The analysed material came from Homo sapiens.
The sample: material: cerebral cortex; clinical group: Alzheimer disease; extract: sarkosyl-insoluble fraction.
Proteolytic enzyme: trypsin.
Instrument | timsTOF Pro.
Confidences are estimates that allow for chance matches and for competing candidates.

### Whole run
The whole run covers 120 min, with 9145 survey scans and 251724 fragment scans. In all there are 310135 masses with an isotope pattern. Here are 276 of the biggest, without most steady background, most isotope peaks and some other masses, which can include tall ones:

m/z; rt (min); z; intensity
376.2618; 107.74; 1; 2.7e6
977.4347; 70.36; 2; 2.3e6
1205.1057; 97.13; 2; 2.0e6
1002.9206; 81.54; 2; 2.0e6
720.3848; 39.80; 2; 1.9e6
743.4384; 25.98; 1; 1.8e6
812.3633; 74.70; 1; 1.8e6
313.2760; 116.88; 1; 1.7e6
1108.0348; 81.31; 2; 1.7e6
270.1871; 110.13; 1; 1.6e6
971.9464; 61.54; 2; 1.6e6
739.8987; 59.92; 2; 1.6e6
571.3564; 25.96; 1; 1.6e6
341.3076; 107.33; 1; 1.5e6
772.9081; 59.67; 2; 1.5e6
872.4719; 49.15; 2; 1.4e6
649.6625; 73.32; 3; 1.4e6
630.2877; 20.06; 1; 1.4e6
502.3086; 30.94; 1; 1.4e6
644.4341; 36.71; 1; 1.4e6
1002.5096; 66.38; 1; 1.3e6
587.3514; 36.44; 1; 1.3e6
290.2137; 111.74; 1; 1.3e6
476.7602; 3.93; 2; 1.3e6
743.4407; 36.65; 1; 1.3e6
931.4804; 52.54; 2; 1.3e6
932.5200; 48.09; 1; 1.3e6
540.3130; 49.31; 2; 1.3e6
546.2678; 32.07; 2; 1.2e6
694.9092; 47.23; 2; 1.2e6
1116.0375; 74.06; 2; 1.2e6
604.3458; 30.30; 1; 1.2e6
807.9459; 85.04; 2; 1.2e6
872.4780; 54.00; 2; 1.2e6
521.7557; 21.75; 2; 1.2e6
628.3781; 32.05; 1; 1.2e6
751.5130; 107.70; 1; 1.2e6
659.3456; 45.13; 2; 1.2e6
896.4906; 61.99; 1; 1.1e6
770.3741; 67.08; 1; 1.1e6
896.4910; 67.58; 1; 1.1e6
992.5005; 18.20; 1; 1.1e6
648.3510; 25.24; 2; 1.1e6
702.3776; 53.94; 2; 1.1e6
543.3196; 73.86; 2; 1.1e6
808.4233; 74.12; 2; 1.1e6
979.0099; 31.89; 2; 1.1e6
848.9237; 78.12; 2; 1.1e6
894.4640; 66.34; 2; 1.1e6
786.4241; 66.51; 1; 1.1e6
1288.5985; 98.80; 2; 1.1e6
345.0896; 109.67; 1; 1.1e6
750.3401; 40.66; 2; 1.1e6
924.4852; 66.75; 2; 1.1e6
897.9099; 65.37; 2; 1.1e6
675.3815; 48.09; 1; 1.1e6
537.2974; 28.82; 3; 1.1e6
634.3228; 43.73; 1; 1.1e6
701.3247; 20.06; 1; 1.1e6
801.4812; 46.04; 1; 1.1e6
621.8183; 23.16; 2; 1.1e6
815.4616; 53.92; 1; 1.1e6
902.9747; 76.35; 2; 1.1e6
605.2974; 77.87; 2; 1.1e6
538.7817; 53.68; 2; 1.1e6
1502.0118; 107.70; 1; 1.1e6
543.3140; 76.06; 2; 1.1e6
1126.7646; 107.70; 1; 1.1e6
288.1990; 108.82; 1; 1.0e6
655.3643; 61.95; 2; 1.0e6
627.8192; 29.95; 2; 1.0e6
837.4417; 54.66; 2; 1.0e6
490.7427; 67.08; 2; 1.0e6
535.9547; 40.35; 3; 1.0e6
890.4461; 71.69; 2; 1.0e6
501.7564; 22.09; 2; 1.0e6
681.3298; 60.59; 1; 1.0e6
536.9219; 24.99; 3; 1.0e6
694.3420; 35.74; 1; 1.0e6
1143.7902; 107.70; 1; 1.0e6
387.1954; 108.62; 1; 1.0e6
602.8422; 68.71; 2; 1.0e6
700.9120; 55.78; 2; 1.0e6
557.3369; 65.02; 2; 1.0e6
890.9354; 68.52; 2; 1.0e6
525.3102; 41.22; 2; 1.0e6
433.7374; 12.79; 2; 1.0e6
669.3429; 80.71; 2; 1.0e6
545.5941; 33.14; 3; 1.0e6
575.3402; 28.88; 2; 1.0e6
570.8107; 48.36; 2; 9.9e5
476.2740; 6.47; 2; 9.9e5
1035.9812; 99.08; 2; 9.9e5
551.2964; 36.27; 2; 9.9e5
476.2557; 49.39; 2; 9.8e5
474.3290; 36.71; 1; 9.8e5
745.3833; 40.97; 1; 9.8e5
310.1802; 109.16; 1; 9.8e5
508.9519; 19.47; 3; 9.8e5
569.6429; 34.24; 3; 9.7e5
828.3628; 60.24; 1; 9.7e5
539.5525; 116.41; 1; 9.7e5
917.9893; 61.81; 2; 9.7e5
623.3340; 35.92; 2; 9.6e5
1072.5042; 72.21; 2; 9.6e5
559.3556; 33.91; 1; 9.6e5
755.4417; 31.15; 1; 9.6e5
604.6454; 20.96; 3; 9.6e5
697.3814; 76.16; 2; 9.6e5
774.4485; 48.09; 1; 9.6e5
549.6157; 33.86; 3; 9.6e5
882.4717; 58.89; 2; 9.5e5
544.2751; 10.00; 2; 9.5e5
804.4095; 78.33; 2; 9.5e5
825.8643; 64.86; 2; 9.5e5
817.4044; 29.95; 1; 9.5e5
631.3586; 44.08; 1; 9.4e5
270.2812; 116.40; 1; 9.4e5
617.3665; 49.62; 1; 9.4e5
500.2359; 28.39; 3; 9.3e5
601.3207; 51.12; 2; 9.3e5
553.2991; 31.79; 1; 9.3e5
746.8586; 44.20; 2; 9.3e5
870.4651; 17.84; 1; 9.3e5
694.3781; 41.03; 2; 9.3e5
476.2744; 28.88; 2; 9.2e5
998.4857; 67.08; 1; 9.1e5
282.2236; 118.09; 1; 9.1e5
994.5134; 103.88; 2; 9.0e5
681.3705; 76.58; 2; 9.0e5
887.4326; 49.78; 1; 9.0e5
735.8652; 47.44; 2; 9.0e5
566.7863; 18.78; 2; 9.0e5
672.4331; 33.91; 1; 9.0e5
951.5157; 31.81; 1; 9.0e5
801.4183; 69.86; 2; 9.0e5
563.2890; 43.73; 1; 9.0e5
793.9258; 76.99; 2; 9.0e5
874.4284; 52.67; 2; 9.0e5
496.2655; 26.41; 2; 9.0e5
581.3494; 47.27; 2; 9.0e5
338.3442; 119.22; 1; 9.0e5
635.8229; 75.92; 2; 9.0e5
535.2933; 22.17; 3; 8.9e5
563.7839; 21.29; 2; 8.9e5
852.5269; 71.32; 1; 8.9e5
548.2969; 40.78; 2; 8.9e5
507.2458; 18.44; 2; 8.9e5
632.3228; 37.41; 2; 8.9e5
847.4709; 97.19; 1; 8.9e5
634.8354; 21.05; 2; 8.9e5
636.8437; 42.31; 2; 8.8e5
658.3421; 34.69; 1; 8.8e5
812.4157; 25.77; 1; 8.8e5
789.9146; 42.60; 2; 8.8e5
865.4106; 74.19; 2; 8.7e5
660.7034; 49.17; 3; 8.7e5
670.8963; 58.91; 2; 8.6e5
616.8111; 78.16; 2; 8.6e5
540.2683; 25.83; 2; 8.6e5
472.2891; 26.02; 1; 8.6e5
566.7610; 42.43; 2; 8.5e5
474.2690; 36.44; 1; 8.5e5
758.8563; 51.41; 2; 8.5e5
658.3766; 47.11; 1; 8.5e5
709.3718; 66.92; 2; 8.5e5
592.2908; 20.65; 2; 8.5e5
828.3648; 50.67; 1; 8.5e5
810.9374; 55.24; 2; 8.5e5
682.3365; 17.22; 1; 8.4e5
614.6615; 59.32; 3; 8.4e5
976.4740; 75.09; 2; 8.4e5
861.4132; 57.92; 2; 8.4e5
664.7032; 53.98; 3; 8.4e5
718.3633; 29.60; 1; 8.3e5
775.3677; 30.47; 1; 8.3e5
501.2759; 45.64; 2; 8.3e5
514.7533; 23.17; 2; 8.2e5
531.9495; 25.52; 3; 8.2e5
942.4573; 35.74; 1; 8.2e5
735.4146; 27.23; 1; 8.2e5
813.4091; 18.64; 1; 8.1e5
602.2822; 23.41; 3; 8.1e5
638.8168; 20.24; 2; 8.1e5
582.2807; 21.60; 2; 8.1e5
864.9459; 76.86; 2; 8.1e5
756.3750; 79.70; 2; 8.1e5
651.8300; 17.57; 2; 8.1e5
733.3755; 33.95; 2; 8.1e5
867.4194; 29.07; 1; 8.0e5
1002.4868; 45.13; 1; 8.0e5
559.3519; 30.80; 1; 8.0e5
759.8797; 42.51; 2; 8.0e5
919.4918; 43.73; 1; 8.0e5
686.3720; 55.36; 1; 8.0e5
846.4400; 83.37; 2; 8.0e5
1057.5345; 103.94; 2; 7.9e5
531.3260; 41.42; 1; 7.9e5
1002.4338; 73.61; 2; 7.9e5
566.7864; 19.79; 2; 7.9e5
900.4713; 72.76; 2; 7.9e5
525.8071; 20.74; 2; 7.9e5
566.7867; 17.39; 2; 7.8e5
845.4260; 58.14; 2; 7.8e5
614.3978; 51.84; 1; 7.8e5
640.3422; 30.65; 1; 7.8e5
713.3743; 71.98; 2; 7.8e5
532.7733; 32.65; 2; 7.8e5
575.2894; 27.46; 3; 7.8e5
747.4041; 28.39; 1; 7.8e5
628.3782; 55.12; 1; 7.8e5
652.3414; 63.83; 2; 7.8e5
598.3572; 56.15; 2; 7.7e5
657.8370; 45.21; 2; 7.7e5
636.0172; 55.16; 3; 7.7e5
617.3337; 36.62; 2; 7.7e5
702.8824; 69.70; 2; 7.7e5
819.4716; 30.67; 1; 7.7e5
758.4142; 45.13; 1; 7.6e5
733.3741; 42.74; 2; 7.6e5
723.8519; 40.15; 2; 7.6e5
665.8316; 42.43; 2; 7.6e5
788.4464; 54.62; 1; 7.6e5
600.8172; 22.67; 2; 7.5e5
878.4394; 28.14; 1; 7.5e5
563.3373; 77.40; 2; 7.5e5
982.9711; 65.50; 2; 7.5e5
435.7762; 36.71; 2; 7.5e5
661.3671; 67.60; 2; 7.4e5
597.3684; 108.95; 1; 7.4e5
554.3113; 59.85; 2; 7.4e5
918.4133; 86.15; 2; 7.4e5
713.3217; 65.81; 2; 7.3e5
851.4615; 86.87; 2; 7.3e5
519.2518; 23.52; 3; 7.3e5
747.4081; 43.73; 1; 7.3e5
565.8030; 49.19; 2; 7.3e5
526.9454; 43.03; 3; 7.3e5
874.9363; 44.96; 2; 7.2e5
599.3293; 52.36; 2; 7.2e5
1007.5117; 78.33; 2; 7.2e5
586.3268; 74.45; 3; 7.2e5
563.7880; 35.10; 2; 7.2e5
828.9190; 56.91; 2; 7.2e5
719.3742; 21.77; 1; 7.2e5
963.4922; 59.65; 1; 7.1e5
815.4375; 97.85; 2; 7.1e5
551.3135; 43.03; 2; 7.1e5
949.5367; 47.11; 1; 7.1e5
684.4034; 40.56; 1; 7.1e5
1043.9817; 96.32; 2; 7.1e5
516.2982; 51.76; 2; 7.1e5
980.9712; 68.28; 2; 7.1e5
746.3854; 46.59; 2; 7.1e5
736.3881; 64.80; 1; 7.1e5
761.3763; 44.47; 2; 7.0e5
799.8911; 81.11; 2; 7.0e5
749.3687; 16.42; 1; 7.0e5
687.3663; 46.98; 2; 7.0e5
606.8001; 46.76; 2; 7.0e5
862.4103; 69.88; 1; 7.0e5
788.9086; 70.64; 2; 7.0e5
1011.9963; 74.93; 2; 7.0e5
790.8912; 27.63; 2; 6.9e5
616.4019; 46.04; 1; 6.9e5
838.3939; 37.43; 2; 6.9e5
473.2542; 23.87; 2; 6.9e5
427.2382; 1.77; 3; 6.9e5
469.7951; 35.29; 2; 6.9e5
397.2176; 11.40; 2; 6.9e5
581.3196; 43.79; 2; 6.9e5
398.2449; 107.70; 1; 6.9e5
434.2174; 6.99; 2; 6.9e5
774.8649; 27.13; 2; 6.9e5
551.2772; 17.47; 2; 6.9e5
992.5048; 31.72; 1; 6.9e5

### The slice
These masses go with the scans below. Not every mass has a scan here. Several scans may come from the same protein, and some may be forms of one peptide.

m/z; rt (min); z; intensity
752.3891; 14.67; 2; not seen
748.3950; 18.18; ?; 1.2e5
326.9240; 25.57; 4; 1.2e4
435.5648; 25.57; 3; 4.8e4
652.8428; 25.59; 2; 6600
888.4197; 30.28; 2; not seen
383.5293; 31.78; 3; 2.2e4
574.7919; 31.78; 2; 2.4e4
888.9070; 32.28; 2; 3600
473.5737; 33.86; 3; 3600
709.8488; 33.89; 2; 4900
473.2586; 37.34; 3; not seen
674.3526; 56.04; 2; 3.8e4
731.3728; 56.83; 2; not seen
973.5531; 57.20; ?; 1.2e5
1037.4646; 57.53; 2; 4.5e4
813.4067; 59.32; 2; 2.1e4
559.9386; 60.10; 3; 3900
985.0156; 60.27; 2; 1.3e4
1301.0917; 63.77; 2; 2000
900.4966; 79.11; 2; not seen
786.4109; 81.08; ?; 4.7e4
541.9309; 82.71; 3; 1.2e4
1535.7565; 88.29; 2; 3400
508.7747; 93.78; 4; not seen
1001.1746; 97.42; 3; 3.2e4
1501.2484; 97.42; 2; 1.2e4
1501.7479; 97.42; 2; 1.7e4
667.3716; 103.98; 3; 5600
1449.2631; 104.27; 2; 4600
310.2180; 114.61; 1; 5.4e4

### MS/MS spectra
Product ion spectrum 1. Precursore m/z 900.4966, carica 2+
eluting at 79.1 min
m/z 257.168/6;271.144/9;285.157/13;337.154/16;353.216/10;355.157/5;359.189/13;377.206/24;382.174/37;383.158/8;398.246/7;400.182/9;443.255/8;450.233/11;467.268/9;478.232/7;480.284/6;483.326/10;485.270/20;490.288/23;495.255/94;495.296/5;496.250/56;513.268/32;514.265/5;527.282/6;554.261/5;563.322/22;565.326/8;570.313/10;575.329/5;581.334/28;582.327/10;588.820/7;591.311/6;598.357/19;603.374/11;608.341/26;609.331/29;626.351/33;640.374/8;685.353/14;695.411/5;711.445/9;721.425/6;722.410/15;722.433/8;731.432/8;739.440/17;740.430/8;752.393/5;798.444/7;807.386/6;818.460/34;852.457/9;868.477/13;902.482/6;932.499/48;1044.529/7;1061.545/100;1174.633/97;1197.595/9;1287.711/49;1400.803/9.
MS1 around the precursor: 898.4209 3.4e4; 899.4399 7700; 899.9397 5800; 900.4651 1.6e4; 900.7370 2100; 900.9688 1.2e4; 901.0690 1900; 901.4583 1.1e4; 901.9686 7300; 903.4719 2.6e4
Putative peptide: EVGNLLLENSQLLETK, very high, 99%
From: C-Jun-amino-terminal kinase-interacting protein 3 (MAPK8IP3, Q9UPT6)
Peak annotations:
- int. GNL, 285.16
- y3-H2O, 359.19
- y3, 377.21
- b4-H2O, 382.17
- b4-NH3, 383.16
- b4, 400.18
- a5, 485.27
- y4, 490.29
- b5-H2O, 495.26
- b5, 513.27
- a6, 598.36
- y5, 603.37
- b6-H2O, 608.34
- b6-NH3, 609.33
- b6, 626.35
- a7, 711.45
- b7-H2O, 721.43
- b7-NH3, 722.41
- y6, 731.43
- b7, 739.44
- y7, 818.46
- b8, 868.48
- y8, 932.50
- y9-NH3, 1044.53
- y9, 1061.55
- y10, 1174.63
- b11, 1197.60
- y11, 1287.71
- y12, 1400.80

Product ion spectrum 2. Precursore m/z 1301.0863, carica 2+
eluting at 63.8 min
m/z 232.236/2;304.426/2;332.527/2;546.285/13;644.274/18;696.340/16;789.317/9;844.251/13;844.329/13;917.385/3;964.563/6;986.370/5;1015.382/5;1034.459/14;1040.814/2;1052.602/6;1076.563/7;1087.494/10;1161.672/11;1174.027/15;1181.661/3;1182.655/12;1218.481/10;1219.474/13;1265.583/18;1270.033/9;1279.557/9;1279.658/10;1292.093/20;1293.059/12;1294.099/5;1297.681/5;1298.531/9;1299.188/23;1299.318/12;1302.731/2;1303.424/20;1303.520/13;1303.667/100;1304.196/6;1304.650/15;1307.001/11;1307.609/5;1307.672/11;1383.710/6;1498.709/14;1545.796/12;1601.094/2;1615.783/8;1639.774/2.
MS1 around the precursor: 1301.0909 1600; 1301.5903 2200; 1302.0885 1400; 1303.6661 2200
Putative peptide: AADC(pam)EVEQWDSDEPIPAKELER, high, 90%
From: Glyoxylate reductase/hydroxypyruvate reductase (GRHPR, Q9UBQ7)
Peak annotations:
- y4, 546.29
- b7, 789.32
- b8, 917.39
- y9, 1052.60
- y10, 1181.66
- b10, 1218.48
- b10 M+1, 1219.47
- y21^2, 1265.58
- y11-NH3, 1279.66
- parent-H2O^2, 1292.09
- y12, 1383.71
- y13, 1498.71

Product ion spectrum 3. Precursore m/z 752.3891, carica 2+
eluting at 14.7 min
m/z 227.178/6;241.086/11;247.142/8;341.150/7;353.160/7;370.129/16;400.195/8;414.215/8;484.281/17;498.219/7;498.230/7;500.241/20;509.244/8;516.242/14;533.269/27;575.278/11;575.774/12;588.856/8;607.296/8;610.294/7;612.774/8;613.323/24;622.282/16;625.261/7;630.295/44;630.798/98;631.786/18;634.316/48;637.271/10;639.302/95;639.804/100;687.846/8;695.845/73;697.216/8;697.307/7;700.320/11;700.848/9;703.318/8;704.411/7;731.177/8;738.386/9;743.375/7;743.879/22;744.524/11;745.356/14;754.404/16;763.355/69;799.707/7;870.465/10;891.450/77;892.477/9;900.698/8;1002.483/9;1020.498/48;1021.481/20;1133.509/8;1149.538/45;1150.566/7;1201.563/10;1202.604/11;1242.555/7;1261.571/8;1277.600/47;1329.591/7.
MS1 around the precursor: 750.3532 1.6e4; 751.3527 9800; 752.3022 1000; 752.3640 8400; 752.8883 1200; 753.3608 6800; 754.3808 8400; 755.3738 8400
Putative peptide: LIQEEKETTEQR, very high, 99%
From: Liprin-alpha-3 (PPFIA3, O75145)
Peak annotations:
- b2, 227.18
- y3-H2O, 414.22
- b4, 484.28
- y4-NH3, 516.24
- y4, 533.27
- y9^2, 575.28
- y9^2 M+1, 575.77
- b5, 613.32
- y10-H2O^2, 630.30
- y10-NH3^2, 630.80
- y5, 634.32
- y10^2, 639.30
- y10^2 M+1, 639.80
- y11^2, 695.85
- parent-H2O^2, 743.38
- parent-NH3^2, 743.88
- y6-H2O, 745.36
- y6, 763.36
- b7, 870.47
- y7, 891.45
- y8-H2O, 1002.48
- y8, 1020.50
- y9, 1149.54
- y10, 1277.60

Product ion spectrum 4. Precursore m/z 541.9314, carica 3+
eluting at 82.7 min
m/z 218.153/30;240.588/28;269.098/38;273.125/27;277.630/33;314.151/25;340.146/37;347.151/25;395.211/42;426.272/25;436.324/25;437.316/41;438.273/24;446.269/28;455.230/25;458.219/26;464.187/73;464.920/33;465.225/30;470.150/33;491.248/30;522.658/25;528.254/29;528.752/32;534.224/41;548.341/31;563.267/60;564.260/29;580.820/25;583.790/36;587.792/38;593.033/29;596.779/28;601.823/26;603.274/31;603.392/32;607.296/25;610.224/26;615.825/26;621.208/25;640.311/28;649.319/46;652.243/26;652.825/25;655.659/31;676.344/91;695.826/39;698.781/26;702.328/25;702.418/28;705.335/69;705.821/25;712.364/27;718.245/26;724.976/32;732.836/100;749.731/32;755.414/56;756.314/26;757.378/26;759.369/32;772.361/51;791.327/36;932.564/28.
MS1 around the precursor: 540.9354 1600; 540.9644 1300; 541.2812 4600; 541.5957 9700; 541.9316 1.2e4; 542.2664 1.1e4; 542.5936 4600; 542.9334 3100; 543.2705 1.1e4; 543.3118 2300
Putative peptide: none found

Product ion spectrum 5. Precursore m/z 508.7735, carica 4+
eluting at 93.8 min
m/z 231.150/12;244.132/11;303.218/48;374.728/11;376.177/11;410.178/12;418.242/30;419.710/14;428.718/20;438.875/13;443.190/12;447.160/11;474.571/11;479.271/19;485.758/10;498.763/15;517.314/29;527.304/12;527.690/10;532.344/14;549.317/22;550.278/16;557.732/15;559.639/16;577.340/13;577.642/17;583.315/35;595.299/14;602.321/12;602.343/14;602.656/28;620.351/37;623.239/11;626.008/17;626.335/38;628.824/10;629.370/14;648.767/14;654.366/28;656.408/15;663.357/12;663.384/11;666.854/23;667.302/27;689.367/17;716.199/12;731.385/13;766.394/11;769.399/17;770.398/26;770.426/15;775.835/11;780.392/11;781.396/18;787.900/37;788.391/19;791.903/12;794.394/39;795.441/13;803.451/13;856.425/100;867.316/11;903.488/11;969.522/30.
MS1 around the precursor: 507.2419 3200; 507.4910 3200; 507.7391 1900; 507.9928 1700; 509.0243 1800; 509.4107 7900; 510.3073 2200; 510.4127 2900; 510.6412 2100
Putative peptide: GVAGAHGLLC(pam)LLSDHVDKR, very high, 99%
From: Glyoxylate reductase/hydroxypyruvate reductase (GRHPR, Q9UBQ7)
Peak annotations:
- y2, 303.22
- y3, 418.24
- y7-H2O^2, 419.71
- y7^2, 428.72
- y4, 517.31
- b7, 550.28
- y14^3, 559.64
- y15^3, 583.32
- y16^3, 602.32
- y17^3, 626.01
- y10^2, 628.82
- y5, 654.37
- b8, 663.36
- y6, 769.40
- y13^2, 770.43
- y7, 856.43
- y8, 969.52

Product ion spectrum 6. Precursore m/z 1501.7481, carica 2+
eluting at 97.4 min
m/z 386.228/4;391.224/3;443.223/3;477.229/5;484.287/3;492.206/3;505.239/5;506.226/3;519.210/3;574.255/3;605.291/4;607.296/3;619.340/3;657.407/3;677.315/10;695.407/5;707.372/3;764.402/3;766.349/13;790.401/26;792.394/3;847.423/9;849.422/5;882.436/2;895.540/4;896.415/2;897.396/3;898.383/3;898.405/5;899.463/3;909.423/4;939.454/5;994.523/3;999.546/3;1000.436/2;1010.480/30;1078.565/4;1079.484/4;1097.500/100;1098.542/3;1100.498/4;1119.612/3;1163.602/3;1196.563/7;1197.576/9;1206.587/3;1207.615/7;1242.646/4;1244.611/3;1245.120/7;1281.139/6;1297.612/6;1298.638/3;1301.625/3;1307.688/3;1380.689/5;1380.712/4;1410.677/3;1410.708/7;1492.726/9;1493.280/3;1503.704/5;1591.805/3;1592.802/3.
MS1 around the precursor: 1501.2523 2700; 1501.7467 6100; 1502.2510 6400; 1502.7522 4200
Putative peptide: EIAEAYLGYPVTN(deam)AVITVPAYFNDSQR, low, 50%; alternatively EIAEAYLGYPVTNAVITVPAYFNDSQR isolated at M+1, low, 40%
Either deamidation, or the instrument picked a heavier isotope.
From: Heat shock 70 kDa protein 1A (HSPA1A, P0DMV8)
Peak annotations for the leading candidate:
- y4, 505.24
- b6, 677.32
- y6, 766.35
- b7, 790.40
- b8, 847.42
- y8, 1000.44
- b9, 1010.48
- y9-H2O, 1079.48
- y9, 1097.50
- y20-NH3^2, 1098.54
- y21^2, 1163.60
- y10, 1196.56
- y10 M+1, 1197.58
- b11, 1206.59
- y22^2, 1245.12
- y11, 1297.61
- y25^2, 1380.69
- y12, 1410.71
- parent-H2O^2, 1492.73
- b15, 1592.80

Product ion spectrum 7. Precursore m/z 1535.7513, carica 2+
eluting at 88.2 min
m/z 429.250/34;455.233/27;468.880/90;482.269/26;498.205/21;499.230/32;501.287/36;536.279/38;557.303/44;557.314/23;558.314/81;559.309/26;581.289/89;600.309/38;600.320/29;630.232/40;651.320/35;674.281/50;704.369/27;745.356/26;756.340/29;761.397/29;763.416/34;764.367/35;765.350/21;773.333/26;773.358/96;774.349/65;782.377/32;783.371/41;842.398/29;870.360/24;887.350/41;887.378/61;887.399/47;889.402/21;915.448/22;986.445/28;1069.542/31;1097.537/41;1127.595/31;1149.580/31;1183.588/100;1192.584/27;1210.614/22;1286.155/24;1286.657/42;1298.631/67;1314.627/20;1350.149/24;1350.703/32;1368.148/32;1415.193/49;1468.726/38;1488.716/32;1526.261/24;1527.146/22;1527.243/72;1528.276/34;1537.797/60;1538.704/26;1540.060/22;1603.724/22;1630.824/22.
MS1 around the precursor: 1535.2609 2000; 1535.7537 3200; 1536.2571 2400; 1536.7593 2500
Putative peptide: ELEQVC(pam)NPIISGLYQ(deam)GAGGPGPGGFGAQGPK, moderate, 75%
From: Heat shock 70 kDa protein 1A (HSPA1A, P0DMV8), if the peptide is right
Peak annotations:
- y4, 429.25
- y6, 557.30
- b5-H2O, 581.29
- y7, 704.37
- a6, 745.36
- y8, 761.40
- b6, 773.36
- b7-NH3, 870.36
- b7, 887.40
- y12, 1069.54
- b9, 1097.54
- y25^2, 1149.58
- y14, 1183.59
- b10-H2O, 1192.58
- b10, 1210.61
- y27^2, 1286.16
- y27^2 M+1, 1286.66
- y28^2, 1350.15
- parent-NH3^2, 1527.24
- y18, 1603.72
- b14, 1630.82

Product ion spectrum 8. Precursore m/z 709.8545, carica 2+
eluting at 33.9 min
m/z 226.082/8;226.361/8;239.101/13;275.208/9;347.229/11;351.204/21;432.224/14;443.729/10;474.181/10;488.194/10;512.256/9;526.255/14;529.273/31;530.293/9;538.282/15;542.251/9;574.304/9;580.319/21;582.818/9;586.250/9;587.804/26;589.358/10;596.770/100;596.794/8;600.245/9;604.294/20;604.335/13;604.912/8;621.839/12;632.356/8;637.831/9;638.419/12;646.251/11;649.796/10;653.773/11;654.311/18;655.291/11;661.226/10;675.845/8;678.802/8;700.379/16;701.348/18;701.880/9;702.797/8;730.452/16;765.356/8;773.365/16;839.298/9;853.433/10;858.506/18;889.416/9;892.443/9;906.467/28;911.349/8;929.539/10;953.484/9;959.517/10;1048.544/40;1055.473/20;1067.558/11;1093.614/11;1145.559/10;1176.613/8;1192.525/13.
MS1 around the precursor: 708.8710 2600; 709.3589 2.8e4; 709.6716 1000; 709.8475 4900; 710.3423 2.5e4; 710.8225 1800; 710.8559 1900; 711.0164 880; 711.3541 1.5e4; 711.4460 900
Putative peptide: LIHC(pam)YDEEVVK, high, 90%
From: C-Jun-amino-terminal kinase-interacting protein 3 (MAPK8IP3, Q9UPT6)
Peak annotations:
- b4, 538.28
- y9^2, 596.77
- b5, 701.35
- y8, 1055.47
- y9, 1192.53

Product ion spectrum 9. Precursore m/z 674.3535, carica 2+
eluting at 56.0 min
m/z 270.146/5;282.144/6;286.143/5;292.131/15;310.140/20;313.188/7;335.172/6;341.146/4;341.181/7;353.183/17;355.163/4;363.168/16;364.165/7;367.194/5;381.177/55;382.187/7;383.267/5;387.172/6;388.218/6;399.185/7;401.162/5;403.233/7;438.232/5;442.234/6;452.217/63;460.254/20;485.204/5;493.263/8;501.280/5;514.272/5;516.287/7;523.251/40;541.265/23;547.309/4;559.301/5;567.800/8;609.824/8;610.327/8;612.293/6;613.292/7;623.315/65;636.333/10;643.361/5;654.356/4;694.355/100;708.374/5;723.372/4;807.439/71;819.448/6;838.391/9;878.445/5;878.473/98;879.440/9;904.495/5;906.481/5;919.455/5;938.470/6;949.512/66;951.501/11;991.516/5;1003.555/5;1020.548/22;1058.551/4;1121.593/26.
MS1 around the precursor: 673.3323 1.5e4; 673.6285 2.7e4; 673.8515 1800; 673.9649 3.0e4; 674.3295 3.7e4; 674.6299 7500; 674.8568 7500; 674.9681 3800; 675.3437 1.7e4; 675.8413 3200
Putative peptide: EPTAAAIAYGLDR, very high, 99%
From: Heat shock 70 kDa protein 1A (HSPA1A, P0DMV8) (or a close relative)
Peak annotations:
- int. PTA, 270.15
- int. GLD, 286.14
- int. AYG, 292.13
- b3-H2O, 310.14
- int. PTAA, 341.18
- b4-H2O, 381.18
- b4, 399.19
- y3, 403.23
- y4-H2O, 442.23
- b5-H2O, 452.22
- y4, 460.25
- b6-H2O, 523.25
- b6, 541.27
- y12^2, 609.82
- y12^2 M+1, 610.33
- y5, 623.32
- b7-H2O, 636.33
- b7, 654.36
- y6, 694.36
- y7, 807.44
- y8, 878.47
- y9, 949.51
- y10, 1020.55
- b11, 1058.55
- y11, 1121.59

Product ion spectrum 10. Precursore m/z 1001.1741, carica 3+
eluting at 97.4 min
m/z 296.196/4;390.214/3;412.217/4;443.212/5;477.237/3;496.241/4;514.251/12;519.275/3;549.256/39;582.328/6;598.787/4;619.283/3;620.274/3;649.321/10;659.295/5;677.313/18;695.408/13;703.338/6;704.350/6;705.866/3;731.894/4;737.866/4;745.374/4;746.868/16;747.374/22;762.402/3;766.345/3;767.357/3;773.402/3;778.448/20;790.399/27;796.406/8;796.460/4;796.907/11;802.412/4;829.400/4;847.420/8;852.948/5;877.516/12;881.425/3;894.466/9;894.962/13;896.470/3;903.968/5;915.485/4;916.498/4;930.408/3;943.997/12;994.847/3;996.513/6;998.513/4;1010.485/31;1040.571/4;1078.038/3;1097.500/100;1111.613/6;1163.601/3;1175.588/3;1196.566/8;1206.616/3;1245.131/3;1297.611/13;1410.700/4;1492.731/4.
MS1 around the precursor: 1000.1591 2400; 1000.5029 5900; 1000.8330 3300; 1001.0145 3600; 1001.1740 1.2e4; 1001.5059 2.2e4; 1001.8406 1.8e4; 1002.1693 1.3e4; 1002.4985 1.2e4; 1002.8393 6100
Putative peptide: EIAEAYLGYPVTNAVITVPAYFNDSQR, very high, 99%
From: Heat shock 70 kDa protein 1A (HSPA1A, P0DMV8)
Peak annotations:
- y3, 390.21
- int. PVTN, 412.22
- b4, 443.21
- int. EAYL, 477.24
- b5-H2O, 496.24
- b5, 514.25
- y9^2, 549.26
- int. PVTNAV, 582.33
- y10^2, 598.79
- y5, 619.28
- y11^2, 649.32
- b6-H2O, 659.30
- b6, 677.31
- y12^2, 705.87
- y13-NH3^2, 746.87
- y13-NH3^2 M+1, 747.37
- a7, 762.40
- y6, 766.35
- b7, 790.40
- b8-H2O, 829.40
- b8, 847.42
- y18^2, 996.51
- b9, 1010.49
- y19^2, 1078.04
- y9, 1097.50
- y10, 1196.57
- b11, 1206.62
- y11, 1297.61
- y12, 1410.70
- b14, 1492.73

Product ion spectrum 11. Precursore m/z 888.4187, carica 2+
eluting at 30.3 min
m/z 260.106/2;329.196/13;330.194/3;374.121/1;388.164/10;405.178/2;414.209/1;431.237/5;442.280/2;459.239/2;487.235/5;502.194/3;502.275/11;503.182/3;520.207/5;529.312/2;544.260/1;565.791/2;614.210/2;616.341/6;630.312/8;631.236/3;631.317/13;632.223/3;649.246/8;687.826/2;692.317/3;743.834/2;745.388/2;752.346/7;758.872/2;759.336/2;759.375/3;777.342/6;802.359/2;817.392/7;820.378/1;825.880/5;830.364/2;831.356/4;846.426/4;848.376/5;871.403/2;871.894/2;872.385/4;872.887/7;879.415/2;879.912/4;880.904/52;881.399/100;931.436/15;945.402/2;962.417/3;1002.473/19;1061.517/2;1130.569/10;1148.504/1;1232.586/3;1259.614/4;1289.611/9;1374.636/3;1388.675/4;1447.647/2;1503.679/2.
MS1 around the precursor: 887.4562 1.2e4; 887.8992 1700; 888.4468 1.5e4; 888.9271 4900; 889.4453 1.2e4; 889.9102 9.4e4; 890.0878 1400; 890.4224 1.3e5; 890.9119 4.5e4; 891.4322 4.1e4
Putative peptide: MQQVGGNSQTESSLPGR, very high, 99%
From: C-Jun-amino-terminal kinase-interacting protein 3 (MAPK8IP3, Q9UPT6)
Peak annotations:
- b2, 260.11
- y3, 329.20
- b3, 388.16
- y4, 442.28
- a4, 459.24
- b4, 487.24
- y5, 529.31
- b5, 544.26
- y6, 616.34
- y7, 745.39
- y15^2, 758.87
- y15^2 M+1, 759.38
- b8, 802.36
- y8, 846.43
- parent-H2O^2, 879.42
- parent-NH3^2, 879.91
- y10, 1061.52
- y12, 1232.59
- y13, 1289.61
- y14, 1388.68
- b14, 1447.65

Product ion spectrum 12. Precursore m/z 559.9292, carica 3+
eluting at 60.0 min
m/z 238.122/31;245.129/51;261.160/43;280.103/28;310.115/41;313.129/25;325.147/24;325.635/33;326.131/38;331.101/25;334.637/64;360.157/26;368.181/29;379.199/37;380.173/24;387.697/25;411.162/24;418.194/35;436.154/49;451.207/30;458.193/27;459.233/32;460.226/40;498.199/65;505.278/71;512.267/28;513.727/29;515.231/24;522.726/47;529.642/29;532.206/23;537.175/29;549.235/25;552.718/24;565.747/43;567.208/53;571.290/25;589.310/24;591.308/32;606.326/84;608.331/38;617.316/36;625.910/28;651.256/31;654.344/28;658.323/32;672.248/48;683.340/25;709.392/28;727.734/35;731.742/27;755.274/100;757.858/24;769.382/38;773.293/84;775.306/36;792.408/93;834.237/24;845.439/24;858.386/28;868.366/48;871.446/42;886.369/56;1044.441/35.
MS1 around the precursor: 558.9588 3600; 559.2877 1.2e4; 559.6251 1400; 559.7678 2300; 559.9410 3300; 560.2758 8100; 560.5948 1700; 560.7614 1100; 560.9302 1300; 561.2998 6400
Putative peptide: DGHTSC(pam)TLWTPFNK, very high, 99%
From: TBC1 domain family member 9B (TBC1D9B, Q66K14)
Peak annotations:
- y2, 261.16
- b3, 310.12
- y6-H2O^2, 387.70
- b4, 411.16
- b5, 498.20
- y4, 505.28
- y5, 606.33
- b6, 672.25
- b7-H2O, 755.27
- b7, 773.29
- y6, 792.41
- a8, 858.39
- b8-H2O, 868.37
- b8, 886.37

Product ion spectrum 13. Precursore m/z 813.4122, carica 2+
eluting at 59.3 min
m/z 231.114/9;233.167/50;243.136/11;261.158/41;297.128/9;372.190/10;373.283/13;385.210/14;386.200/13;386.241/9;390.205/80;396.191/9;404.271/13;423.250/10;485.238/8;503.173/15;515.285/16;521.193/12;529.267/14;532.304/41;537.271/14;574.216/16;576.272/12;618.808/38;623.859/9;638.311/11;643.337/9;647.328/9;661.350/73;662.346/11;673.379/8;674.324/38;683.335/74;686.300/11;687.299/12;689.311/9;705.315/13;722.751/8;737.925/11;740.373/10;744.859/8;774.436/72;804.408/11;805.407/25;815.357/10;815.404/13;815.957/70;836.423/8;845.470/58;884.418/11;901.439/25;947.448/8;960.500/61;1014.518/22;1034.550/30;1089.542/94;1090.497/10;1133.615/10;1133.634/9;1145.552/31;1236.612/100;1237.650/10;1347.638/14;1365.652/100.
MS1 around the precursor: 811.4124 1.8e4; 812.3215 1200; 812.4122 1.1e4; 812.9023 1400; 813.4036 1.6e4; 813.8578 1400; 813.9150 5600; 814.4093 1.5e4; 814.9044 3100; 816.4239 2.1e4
Putative peptide: FIEFEDALEQEKK, very high, 99%
From: C-Jun-amino-terminal kinase-interacting protein 3 (MAPK8IP3, Q9UPT6)
Peak annotations:
- a2, 233.17
- int. IE, 243.14
- b2, 261.16
- b3-H2O, 372.19
- int. QEK, 386.20
- y3-H2O, 386.24
- b3, 390.21
- y4-NH3, 515.29
- y4, 532.30
- b4, 537.27
- y10^2, 618.81
- y5-H2O, 643.34
- y5, 661.35
- y11-H2O^2, 674.32
- y11^2, 683.34
- y6, 774.44
- parent-H2O^2, 804.41
- y7, 845.47
- b8-H2O, 947.45
- y8, 960.50
- y9, 1089.54
- y10, 1236.61
- y11-H2O, 1347.64
- y11, 1365.65

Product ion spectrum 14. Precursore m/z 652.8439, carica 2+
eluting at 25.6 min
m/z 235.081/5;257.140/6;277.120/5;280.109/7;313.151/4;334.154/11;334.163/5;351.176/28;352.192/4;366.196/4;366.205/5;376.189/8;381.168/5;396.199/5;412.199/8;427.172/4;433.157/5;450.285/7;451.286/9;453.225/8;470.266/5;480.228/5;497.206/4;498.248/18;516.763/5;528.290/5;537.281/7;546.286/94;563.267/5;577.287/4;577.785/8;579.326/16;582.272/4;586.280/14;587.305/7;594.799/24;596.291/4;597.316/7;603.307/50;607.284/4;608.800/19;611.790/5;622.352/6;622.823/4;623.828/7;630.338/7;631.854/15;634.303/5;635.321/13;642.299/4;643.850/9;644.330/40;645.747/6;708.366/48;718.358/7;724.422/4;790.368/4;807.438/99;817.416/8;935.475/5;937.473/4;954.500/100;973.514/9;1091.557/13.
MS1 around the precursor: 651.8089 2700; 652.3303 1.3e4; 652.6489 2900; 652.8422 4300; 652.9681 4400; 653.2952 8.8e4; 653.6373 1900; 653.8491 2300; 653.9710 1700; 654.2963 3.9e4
Putative peptide: VNHFVEEFKR, very high, 99%
From: Heat shock 70 kDa protein 1A (HSPA1A, P0DMV8)
Peak annotations:
- int. EF, 277.12
- b3-NH3, 334.15
- b3, 351.18
- int. FVE, 376.19
- y3, 450.29
- b4-H2O, 480.23
- b4, 498.25
- y8-H2O^2, 537.28
- y8^2, 546.29
- y4, 579.33
- y9-NH3^2, 594.80
- b5, 597.32
- y9^2, 603.31
- parent-NH3^2, 644.33
- y5, 708.37
- y6, 807.44
- y7-NH3, 937.47
- y7, 954.50
- y8, 1091.56

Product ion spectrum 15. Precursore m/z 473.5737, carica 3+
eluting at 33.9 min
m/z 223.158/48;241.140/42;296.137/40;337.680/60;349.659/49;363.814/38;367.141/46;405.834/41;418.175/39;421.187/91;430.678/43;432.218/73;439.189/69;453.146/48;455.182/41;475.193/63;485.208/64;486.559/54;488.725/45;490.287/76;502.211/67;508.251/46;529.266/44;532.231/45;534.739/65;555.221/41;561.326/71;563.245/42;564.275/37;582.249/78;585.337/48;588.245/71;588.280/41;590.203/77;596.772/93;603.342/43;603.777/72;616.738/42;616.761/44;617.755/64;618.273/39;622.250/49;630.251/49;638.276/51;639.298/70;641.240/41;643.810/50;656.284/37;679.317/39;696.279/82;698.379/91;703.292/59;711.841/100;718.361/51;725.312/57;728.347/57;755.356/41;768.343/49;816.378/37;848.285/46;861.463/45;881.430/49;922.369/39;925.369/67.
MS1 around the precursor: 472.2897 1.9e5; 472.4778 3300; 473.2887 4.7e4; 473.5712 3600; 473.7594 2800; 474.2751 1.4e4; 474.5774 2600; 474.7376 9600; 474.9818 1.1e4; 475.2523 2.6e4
Putative peptide: LIHC(pam)YDEEVVK, high, 90%
From: C-Jun-amino-terminal kinase-interacting protein 3 (MAPK8IP3, Q9UPT6)
Peak annotations:
- y7-H2O^2, 432.22
- y5-H2O, 585.34
- y9^2, 596.77
- y5, 603.34
- y6, 718.36
- b6, 816.38
- y7, 881.43

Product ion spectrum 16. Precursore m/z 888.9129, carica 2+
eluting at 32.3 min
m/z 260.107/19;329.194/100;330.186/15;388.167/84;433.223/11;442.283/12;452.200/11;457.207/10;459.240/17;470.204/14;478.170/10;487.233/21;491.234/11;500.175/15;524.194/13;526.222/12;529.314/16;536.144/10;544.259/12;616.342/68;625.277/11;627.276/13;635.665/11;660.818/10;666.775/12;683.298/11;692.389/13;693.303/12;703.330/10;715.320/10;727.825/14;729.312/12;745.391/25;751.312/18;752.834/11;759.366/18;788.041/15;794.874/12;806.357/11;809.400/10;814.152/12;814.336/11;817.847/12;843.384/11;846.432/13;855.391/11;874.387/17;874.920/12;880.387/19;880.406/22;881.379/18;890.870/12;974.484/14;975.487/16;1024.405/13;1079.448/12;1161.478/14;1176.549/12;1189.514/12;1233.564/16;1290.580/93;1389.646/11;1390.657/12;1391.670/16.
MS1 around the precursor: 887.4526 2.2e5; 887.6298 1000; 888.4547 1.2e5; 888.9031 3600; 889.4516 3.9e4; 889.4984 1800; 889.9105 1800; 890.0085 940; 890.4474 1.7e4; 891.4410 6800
Against scan 11, the neutral mass is about 0.99 Da heavier. The peaks in common include that scan's b4, b5, y3, y4, y5, y6, y7 and y8. Shifted by that mass, divided by the ion's charge: scan 11's y12 to 1233.56, y13 to 1290.58, y14 to 1389.65, y15^2 to 759.37.
Putative peptide: MQQVGGNSQ(deam)TESSLPGR, moderate, 75%; alternatively MQQVGGN(deam)SQTESSLPGR, very low, 20%
The doubt is over which residue is modified.
From: C-Jun-amino-terminal kinase-interacting protein 3 (MAPK8IP3, Q9UPT6)
Peak annotations for the leading candidate:
- b2, 260.11
- y3, 329.19
- b3, 388.17
- y4, 442.28
- a4, 459.24
- b4-NH3, 470.20
- b4, 487.23
- y5, 529.31
- b5, 544.26
- y6, 616.34
- b7, 715.32
- y7, 745.39
- y15^2, 759.37
- y8, 846.43
- parent-NH3^2, 880.41
- y9, 975.49
- b11, 1161.48
- y11, 1176.55
- y12, 1233.56
- y13, 1290.58
- y14, 1389.65
- y14 M+1, 1390.66
- y14 M+2, 1391.67

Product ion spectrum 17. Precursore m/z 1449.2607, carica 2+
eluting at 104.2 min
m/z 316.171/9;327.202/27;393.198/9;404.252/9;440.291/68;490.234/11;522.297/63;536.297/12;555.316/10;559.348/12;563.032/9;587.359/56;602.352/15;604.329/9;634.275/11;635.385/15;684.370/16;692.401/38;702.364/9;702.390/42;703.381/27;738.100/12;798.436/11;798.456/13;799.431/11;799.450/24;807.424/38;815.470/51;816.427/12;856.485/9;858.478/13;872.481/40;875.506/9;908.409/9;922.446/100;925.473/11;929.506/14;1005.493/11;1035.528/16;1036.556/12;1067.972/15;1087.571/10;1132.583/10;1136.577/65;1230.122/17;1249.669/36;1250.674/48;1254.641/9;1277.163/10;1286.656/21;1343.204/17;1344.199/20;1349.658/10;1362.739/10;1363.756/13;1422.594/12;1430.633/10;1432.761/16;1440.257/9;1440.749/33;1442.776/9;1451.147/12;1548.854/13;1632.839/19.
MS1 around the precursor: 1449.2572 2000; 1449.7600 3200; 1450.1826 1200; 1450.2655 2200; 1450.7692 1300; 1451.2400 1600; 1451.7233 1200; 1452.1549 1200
Putative peptide: NVLIFDLGGGTFDVSILTIDDGIFEVK, very high, 99%
From: Heat shock 70 kDa protein 1A (HSPA1A, P0DMV8)
Peak annotations:
- b3, 327.20
- b4, 440.29
- y4, 522.30
- b5, 587.36
- y5, 635.39
- b6-H2O, 684.37
- y6, 692.40
- b6, 702.39
- b7-NH3, 798.44
- y7, 807.42
- b7, 815.47
- b8, 872.48
- y8, 922.45
- b9, 929.51
- y9, 1035.53
- b11, 1087.57
- y10, 1136.58
- y11, 1249.67
- y11 M+1, 1250.67
- y24-H2O^2, 1277.16
- b13, 1349.66
- y12, 1362.74
- y13-NH3, 1432.76
- parent-H2O^2, 1440.26
- parent-NH3^2, 1440.75
- y14, 1548.85

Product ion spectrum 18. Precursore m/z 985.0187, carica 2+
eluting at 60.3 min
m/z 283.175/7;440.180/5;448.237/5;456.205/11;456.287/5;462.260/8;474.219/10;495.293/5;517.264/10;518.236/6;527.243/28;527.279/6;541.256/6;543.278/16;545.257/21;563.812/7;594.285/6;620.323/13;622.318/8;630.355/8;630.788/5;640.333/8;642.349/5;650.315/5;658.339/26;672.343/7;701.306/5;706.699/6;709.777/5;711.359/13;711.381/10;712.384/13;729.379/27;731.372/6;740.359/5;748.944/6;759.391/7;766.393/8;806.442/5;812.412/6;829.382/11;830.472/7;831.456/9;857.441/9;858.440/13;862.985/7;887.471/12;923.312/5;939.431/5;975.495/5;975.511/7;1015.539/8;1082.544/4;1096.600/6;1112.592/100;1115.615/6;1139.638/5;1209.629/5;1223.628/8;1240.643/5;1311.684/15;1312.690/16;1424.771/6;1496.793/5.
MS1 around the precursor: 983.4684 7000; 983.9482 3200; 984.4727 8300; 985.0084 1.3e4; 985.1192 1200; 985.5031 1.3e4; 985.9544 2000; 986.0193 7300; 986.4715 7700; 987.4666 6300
Putative peptide: SVSEAALAQPQGPLGTDSLK, very high, 99%
From: Hormone-sensitive lipase (LIPE, Q05469)
Peak annotations:
- b5-H2O, 456.21
- y4, 462.26
- b5, 474.22
- a6, 517.26
- b6-H2O, 527.24
- b6, 545.26
- y6, 620.32
- b7-H2O, 640.33
- b7, 658.34
- b8-H2O, 711.36
- b8, 729.38
- y8, 830.47
- b9, 857.44
- y9, 887.47
- y10, 1015.54
- b11, 1082.54
- y11, 1112.59
- y12-NH3, 1223.63
- y12, 1240.64
- y13, 1311.68
- y13 M+1, 1312.69
- y14, 1424.77

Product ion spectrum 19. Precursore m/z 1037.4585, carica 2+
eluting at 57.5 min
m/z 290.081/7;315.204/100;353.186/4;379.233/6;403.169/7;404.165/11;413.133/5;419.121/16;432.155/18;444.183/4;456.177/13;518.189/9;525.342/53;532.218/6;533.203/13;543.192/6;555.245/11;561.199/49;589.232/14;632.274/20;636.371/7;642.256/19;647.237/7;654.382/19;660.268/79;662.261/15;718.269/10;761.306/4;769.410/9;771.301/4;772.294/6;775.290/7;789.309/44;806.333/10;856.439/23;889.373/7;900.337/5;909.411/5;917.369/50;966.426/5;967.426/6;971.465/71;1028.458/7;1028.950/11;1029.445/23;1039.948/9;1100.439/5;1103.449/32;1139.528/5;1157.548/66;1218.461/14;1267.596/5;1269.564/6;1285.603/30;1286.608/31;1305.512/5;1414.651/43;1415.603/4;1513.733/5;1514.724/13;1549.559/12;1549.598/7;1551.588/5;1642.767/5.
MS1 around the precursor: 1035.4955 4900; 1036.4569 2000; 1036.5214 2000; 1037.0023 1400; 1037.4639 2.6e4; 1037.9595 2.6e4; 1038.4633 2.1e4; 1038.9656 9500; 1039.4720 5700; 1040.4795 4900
Against scan 2, the neutral mass is about 527.26 Da lighter. The peaks in common include that scan's b7, b8 and b10. Shifted by that mass: that scan's y9 to 525.34 (y5 here), y12 to 856.44 (y8 here), y13 to 971.47 (y9 here).
Putative peptide: AADC(pam)EVEQWDSDEPIPAK, very high, 99%
From: Glyoxylate reductase/hydroxypyruvate reductase (GRHPR, Q9UBQ7)
Peak annotations:
- int. DC(pam), 290.08
- y3, 315.20
- int. PIPA, 379.23
- int. DC(pam)E, 419.12
- b4, 432.16
- int. DC(pam)EV, 518.19
- y5, 525.34
- a5, 533.20
- b5-H2O, 543.19
- b5, 561.20
- a6, 632.27
- y6-H2O, 636.37
- b6-H2O, 642.26
- y6, 654.38
- b6, 660.27
- y7, 769.41
- b7-H2O, 771.30
- b7, 789.31
- y8, 856.44
- a8, 889.37
- b8-NH3, 900.34
- b8, 917.37
- y16^2, 966.43
- y9, 971.47
- parent-H2O^2, 1028.46
- parent-NH3^2, 1028.95
- parent-NH3^2 M+1, 1029.45
- b9, 1103.45
- y10-H2O, 1139.53
- y10, 1157.55
- b10, 1218.46
- y11-H2O, 1267.60
- y11, 1285.60
- y11 M+1, 1286.61
- b11, 1305.51
- y12, 1414.65
- y13, 1513.73
- b13, 1549.56
- y14, 1642.77

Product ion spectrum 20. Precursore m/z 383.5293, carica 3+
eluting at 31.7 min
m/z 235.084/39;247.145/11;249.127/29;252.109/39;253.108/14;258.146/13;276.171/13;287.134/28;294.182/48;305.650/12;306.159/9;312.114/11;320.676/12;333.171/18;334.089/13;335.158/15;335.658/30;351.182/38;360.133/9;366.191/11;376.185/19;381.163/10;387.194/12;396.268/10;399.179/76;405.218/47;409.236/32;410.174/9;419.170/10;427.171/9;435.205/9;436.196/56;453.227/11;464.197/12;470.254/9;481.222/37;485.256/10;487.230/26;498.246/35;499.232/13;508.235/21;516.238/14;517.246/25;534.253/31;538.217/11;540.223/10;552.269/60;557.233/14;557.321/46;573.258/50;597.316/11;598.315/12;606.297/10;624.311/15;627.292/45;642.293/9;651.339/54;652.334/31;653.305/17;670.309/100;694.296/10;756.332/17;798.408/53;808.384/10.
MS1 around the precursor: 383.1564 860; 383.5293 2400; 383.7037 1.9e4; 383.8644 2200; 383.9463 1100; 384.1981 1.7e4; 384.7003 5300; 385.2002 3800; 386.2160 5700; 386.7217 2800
Against scan 14, this peptide measures about 156.11 Da lighter. Recurring here: that scan's b3, b4 and b5. Shifted by that mass: scan 14's y3 to 294.18 (y2 here), y5 to 552.27 (y4 here), y6 to 651.34 (y5 here), y7 to 798.41 (y6 here).
Putative peptide: VNHFVEEFK, very high, 98%
From: Heat shock 70 kDa protein 1A (HSPA1A, P0DMV8)
Peak annotations:
- y2-H2O, 276.17
- y2, 294.18
- b3-H2O, 333.17
- b3, 351.18
- int. NHF, 399.18
- y3-H2O, 405.22
- a4, 470.25
- b4-NH3, 481.22
- b4, 498.25
- y4-H2O, 534.25
- y4, 552.27
- b5, 597.32
- y5, 651.34
- y6, 798.41

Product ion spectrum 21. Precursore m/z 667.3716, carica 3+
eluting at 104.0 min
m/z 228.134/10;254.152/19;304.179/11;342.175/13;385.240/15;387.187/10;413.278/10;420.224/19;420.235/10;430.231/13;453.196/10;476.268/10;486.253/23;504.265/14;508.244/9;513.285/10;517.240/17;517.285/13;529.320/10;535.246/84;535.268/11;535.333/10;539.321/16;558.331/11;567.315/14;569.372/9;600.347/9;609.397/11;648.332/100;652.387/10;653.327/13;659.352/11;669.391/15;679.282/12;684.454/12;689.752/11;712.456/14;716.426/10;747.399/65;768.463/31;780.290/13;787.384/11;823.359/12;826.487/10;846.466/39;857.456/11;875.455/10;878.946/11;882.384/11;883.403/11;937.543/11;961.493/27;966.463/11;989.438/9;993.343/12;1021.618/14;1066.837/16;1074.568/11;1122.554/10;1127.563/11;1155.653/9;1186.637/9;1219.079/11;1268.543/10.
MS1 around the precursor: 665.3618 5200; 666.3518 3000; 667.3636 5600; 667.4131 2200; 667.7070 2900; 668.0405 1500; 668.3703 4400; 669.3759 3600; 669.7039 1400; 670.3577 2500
Putative peptide: GGGLTGLLVGTLDVVLDSSAR, high, 90%
From: TBC1 domain family member 9B (TBC1D9B, Q66K14)
Peak annotations:
- int. GGL, 228.13
- int. GTLD, 387.19
- y4, 420.22
- y5-H2O, 517.24
- y5, 535.25
- y6, 648.33
- b8, 669.39
- y7, 747.40
- b9, 768.46
- y8, 846.47
- y9, 961.49
- y10, 1074.57

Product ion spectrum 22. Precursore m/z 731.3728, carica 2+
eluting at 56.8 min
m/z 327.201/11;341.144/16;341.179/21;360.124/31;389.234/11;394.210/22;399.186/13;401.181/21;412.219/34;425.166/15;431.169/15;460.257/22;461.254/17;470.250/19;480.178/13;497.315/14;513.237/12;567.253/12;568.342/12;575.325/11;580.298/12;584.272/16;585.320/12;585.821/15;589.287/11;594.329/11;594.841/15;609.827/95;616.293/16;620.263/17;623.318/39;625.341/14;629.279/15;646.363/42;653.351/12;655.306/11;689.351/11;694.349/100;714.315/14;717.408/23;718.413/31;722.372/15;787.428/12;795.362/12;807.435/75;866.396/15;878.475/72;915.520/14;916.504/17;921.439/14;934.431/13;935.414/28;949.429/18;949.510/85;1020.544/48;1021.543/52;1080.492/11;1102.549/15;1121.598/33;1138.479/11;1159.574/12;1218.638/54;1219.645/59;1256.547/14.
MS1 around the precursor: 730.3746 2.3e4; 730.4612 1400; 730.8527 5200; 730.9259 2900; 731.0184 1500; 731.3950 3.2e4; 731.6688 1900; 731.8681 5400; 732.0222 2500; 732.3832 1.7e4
Compared with scan 9, the neutral mass is about 114.04 Da heavier. Recurring here: scan 9's y5, y6, y7, y8, y9, y10, y11 and y12^2. Shifted by that mass: scan 9's b4 to 513.24 (b5 here), b6 to 655.31 (b7 here).
Putative peptide: NEPTAAAIAYGLDR, very high, 99%
From: Heat shock 70 kDa protein 1A (HSPA1A, P0DMV8) (or a close relative)
Peak annotations:
- int. AAAI, 327.20
- b3, 341.14
- int. PTAA, 341.18
- int. EPTA, 399.19
- int. PTAAA, 412.22
- b4-NH3, 425.17
- y4, 460.26
- b5, 513.24
- b6, 584.27
- y12^2, 609.83
- y5, 623.32
- b7, 655.31
- y6, 694.35
- parent-H2O^2, 722.37
- y7, 807.44
- y8, 878.48
- y9, 949.51
- y10, 1020.54
- y10 M+1, 1021.54
- y11, 1121.60
- y12, 1218.64
- y12 M+1, 1219.65

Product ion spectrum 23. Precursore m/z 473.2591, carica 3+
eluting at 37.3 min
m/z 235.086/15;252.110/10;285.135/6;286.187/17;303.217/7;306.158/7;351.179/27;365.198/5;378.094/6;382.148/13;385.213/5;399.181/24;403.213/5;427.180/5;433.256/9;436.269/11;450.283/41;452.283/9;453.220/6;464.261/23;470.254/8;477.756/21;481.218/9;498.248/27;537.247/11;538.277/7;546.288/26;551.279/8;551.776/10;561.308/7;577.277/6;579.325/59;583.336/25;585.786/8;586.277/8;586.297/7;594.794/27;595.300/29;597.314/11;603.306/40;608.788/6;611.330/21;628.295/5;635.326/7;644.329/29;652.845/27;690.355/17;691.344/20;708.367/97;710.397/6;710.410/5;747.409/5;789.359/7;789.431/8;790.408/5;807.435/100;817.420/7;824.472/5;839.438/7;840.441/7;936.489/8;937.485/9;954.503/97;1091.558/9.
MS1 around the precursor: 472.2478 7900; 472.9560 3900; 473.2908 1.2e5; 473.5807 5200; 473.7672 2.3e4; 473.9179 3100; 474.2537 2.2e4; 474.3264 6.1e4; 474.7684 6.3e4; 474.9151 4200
Against scan 14, the neutral mass is about 113.08 Da heavier. Recurring here: scan 14's y3, y4, y5, y6, y7, y8, y8^2 and y9^2. Moved by the same mass: that scan's b3 to 464.26 (b4 here), b4 to 611.33 (b5 here), b5 to 710.40 (b6 here).
Putative peptide: LVNHFVEEFKR, very high, 99%
From: Heat shock 70 kDa protein 1A (HSPA1A, P0DMV8)
Peak annotations:
- int. NH, 252.11
- int. HF, 285.14
- y2-NH3, 286.19
- y2, 303.22
- int. VNH, 351.18
- y3-NH3, 433.26
- a4, 436.27
- y3, 450.28
- b4, 464.26
- y7^2, 477.76
- int. VNHF, 498.25
- y8^2, 546.29
- y4-H2O, 561.31
- y4, 579.33
- a5, 583.34
- y9-NH3^2, 594.79
- y9-NH3^2 M+1, 595.30
- y9^2, 603.31
- b5, 611.33
- y10-NH3^2, 644.33
- y10^2, 652.85
- y5-H2O, 690.36
- y5-NH3, 691.34
- y5, 708.37
- b6, 710.40
- y6-H2O, 789.43
- y6-NH3, 790.41
- y6, 807.44
- b7, 839.44
- b7 M+1, 840.44
- y7-H2O, 936.49
- y7-NH3, 937.49
- y7, 954.50
- y8, 1091.56

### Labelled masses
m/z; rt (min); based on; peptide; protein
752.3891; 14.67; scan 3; LIQEEKETTEQR; PPFIA3
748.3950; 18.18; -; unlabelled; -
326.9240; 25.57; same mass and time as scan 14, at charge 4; VNHFVEEFKR; HSPA1A
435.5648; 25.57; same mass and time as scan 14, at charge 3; VNHFVEEFKR; HSPA1A
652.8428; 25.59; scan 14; VNHFVEEFKR; HSPA1A
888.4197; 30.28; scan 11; MQQVGGNSQTESSLPGR; MAPK8IP3
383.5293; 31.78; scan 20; VNHFVEEFK; HSPA1A
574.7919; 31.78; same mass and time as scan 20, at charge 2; VNHFVEEFK; HSPA1A
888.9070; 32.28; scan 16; MQQVGGNSQ(deam)TESSLPGR (site uncertain); MAPK8IP3
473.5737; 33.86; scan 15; LIHC(pam)YDEEVVK; MAPK8IP3
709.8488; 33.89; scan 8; LIHC(pam)YDEEVVK; MAPK8IP3
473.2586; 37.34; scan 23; LVNHFVEEFKR; HSPA1A
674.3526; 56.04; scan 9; EPTAAAIAYGLDR; HSPA1A (or a close relative)
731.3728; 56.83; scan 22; NEPTAAAIAYGLDR; HSPA1A (or a close relative)
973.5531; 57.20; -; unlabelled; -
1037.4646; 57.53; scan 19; AADC(pam)EVEQWDSDEPIPAK; GRHPR
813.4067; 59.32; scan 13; FIEFEDALEQEKK; MAPK8IP3
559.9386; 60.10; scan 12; DGHTSC(pam)TLWTPFNK; TBC1D9B
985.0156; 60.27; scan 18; SVSEAALAQPQGPLGTDSLK; LIPE
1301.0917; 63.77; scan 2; AADC(pam)EVEQWDSDEPIPAKELER; GRHPR
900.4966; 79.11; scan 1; EVGNLLLENSQLLETK; MAPK8IP3
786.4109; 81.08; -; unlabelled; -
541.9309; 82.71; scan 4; unlabelled; -
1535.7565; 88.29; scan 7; ELEQVC(pam)NPIISGLYQ(deam)GAGGPGPGGFGAQGPK (uncertain); HSPA1A, if the peptide is right
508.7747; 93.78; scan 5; GVAGAHGLLC(pam)LLSDHVDKR; GRHPR
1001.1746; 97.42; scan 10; EIAEAYLGYPVTNAVITVPAYFNDSQR; HSPA1A
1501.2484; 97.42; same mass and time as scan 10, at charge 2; EIAEAYLGYPVTNAVITVPAYFNDSQR; HSPA1A
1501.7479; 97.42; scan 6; EIAEAYLGYPVTN(deam)AVITVPAYFNDSQR (uncertain); HSPA1A
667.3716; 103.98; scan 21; GGGLTGLLVGTLDVVLDSSAR; TBC1D9B
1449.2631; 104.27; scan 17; NVLIFDLGGGTFDVSILTIDDGIFEVK; HSPA1A
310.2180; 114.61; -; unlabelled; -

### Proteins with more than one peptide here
- Scans 1, 8, 11, 13, 15 and 16: 4 peptides of C-Jun-amino-terminal kinase-interacting protein 3 (MAPK8IP3, Q9UPT6). These scans cover residues 43-53, 108-120, 184-200 and 419-434 of its 1336 residues.
- Scans 2, 5 and 19: 3 peptides of Glyoxylate reductase/hydroxypyruvate reductase (GRHPR, Q9UBQ7). These scans cover residues 26-66 of its 328 residues.
- Scans 6, 9, 10, 14, 17, 20, 22 and 23: 7 peptides of Heat shock 70 kDa protein 1A (HSPA1A, P0DMV8). These scans cover residues 129-155, 174-187, 194-220 and 237-247 of its 641 residues. 2 of the peptides could also come from a close relative. Scan 7 may belong here too.
- Scans 12 and 21: 2 peptides of TBC1 domain family member 9B (TBC1D9B, Q66K14). These scans cover residues 35-55 and 303-316 of its 1250 residues.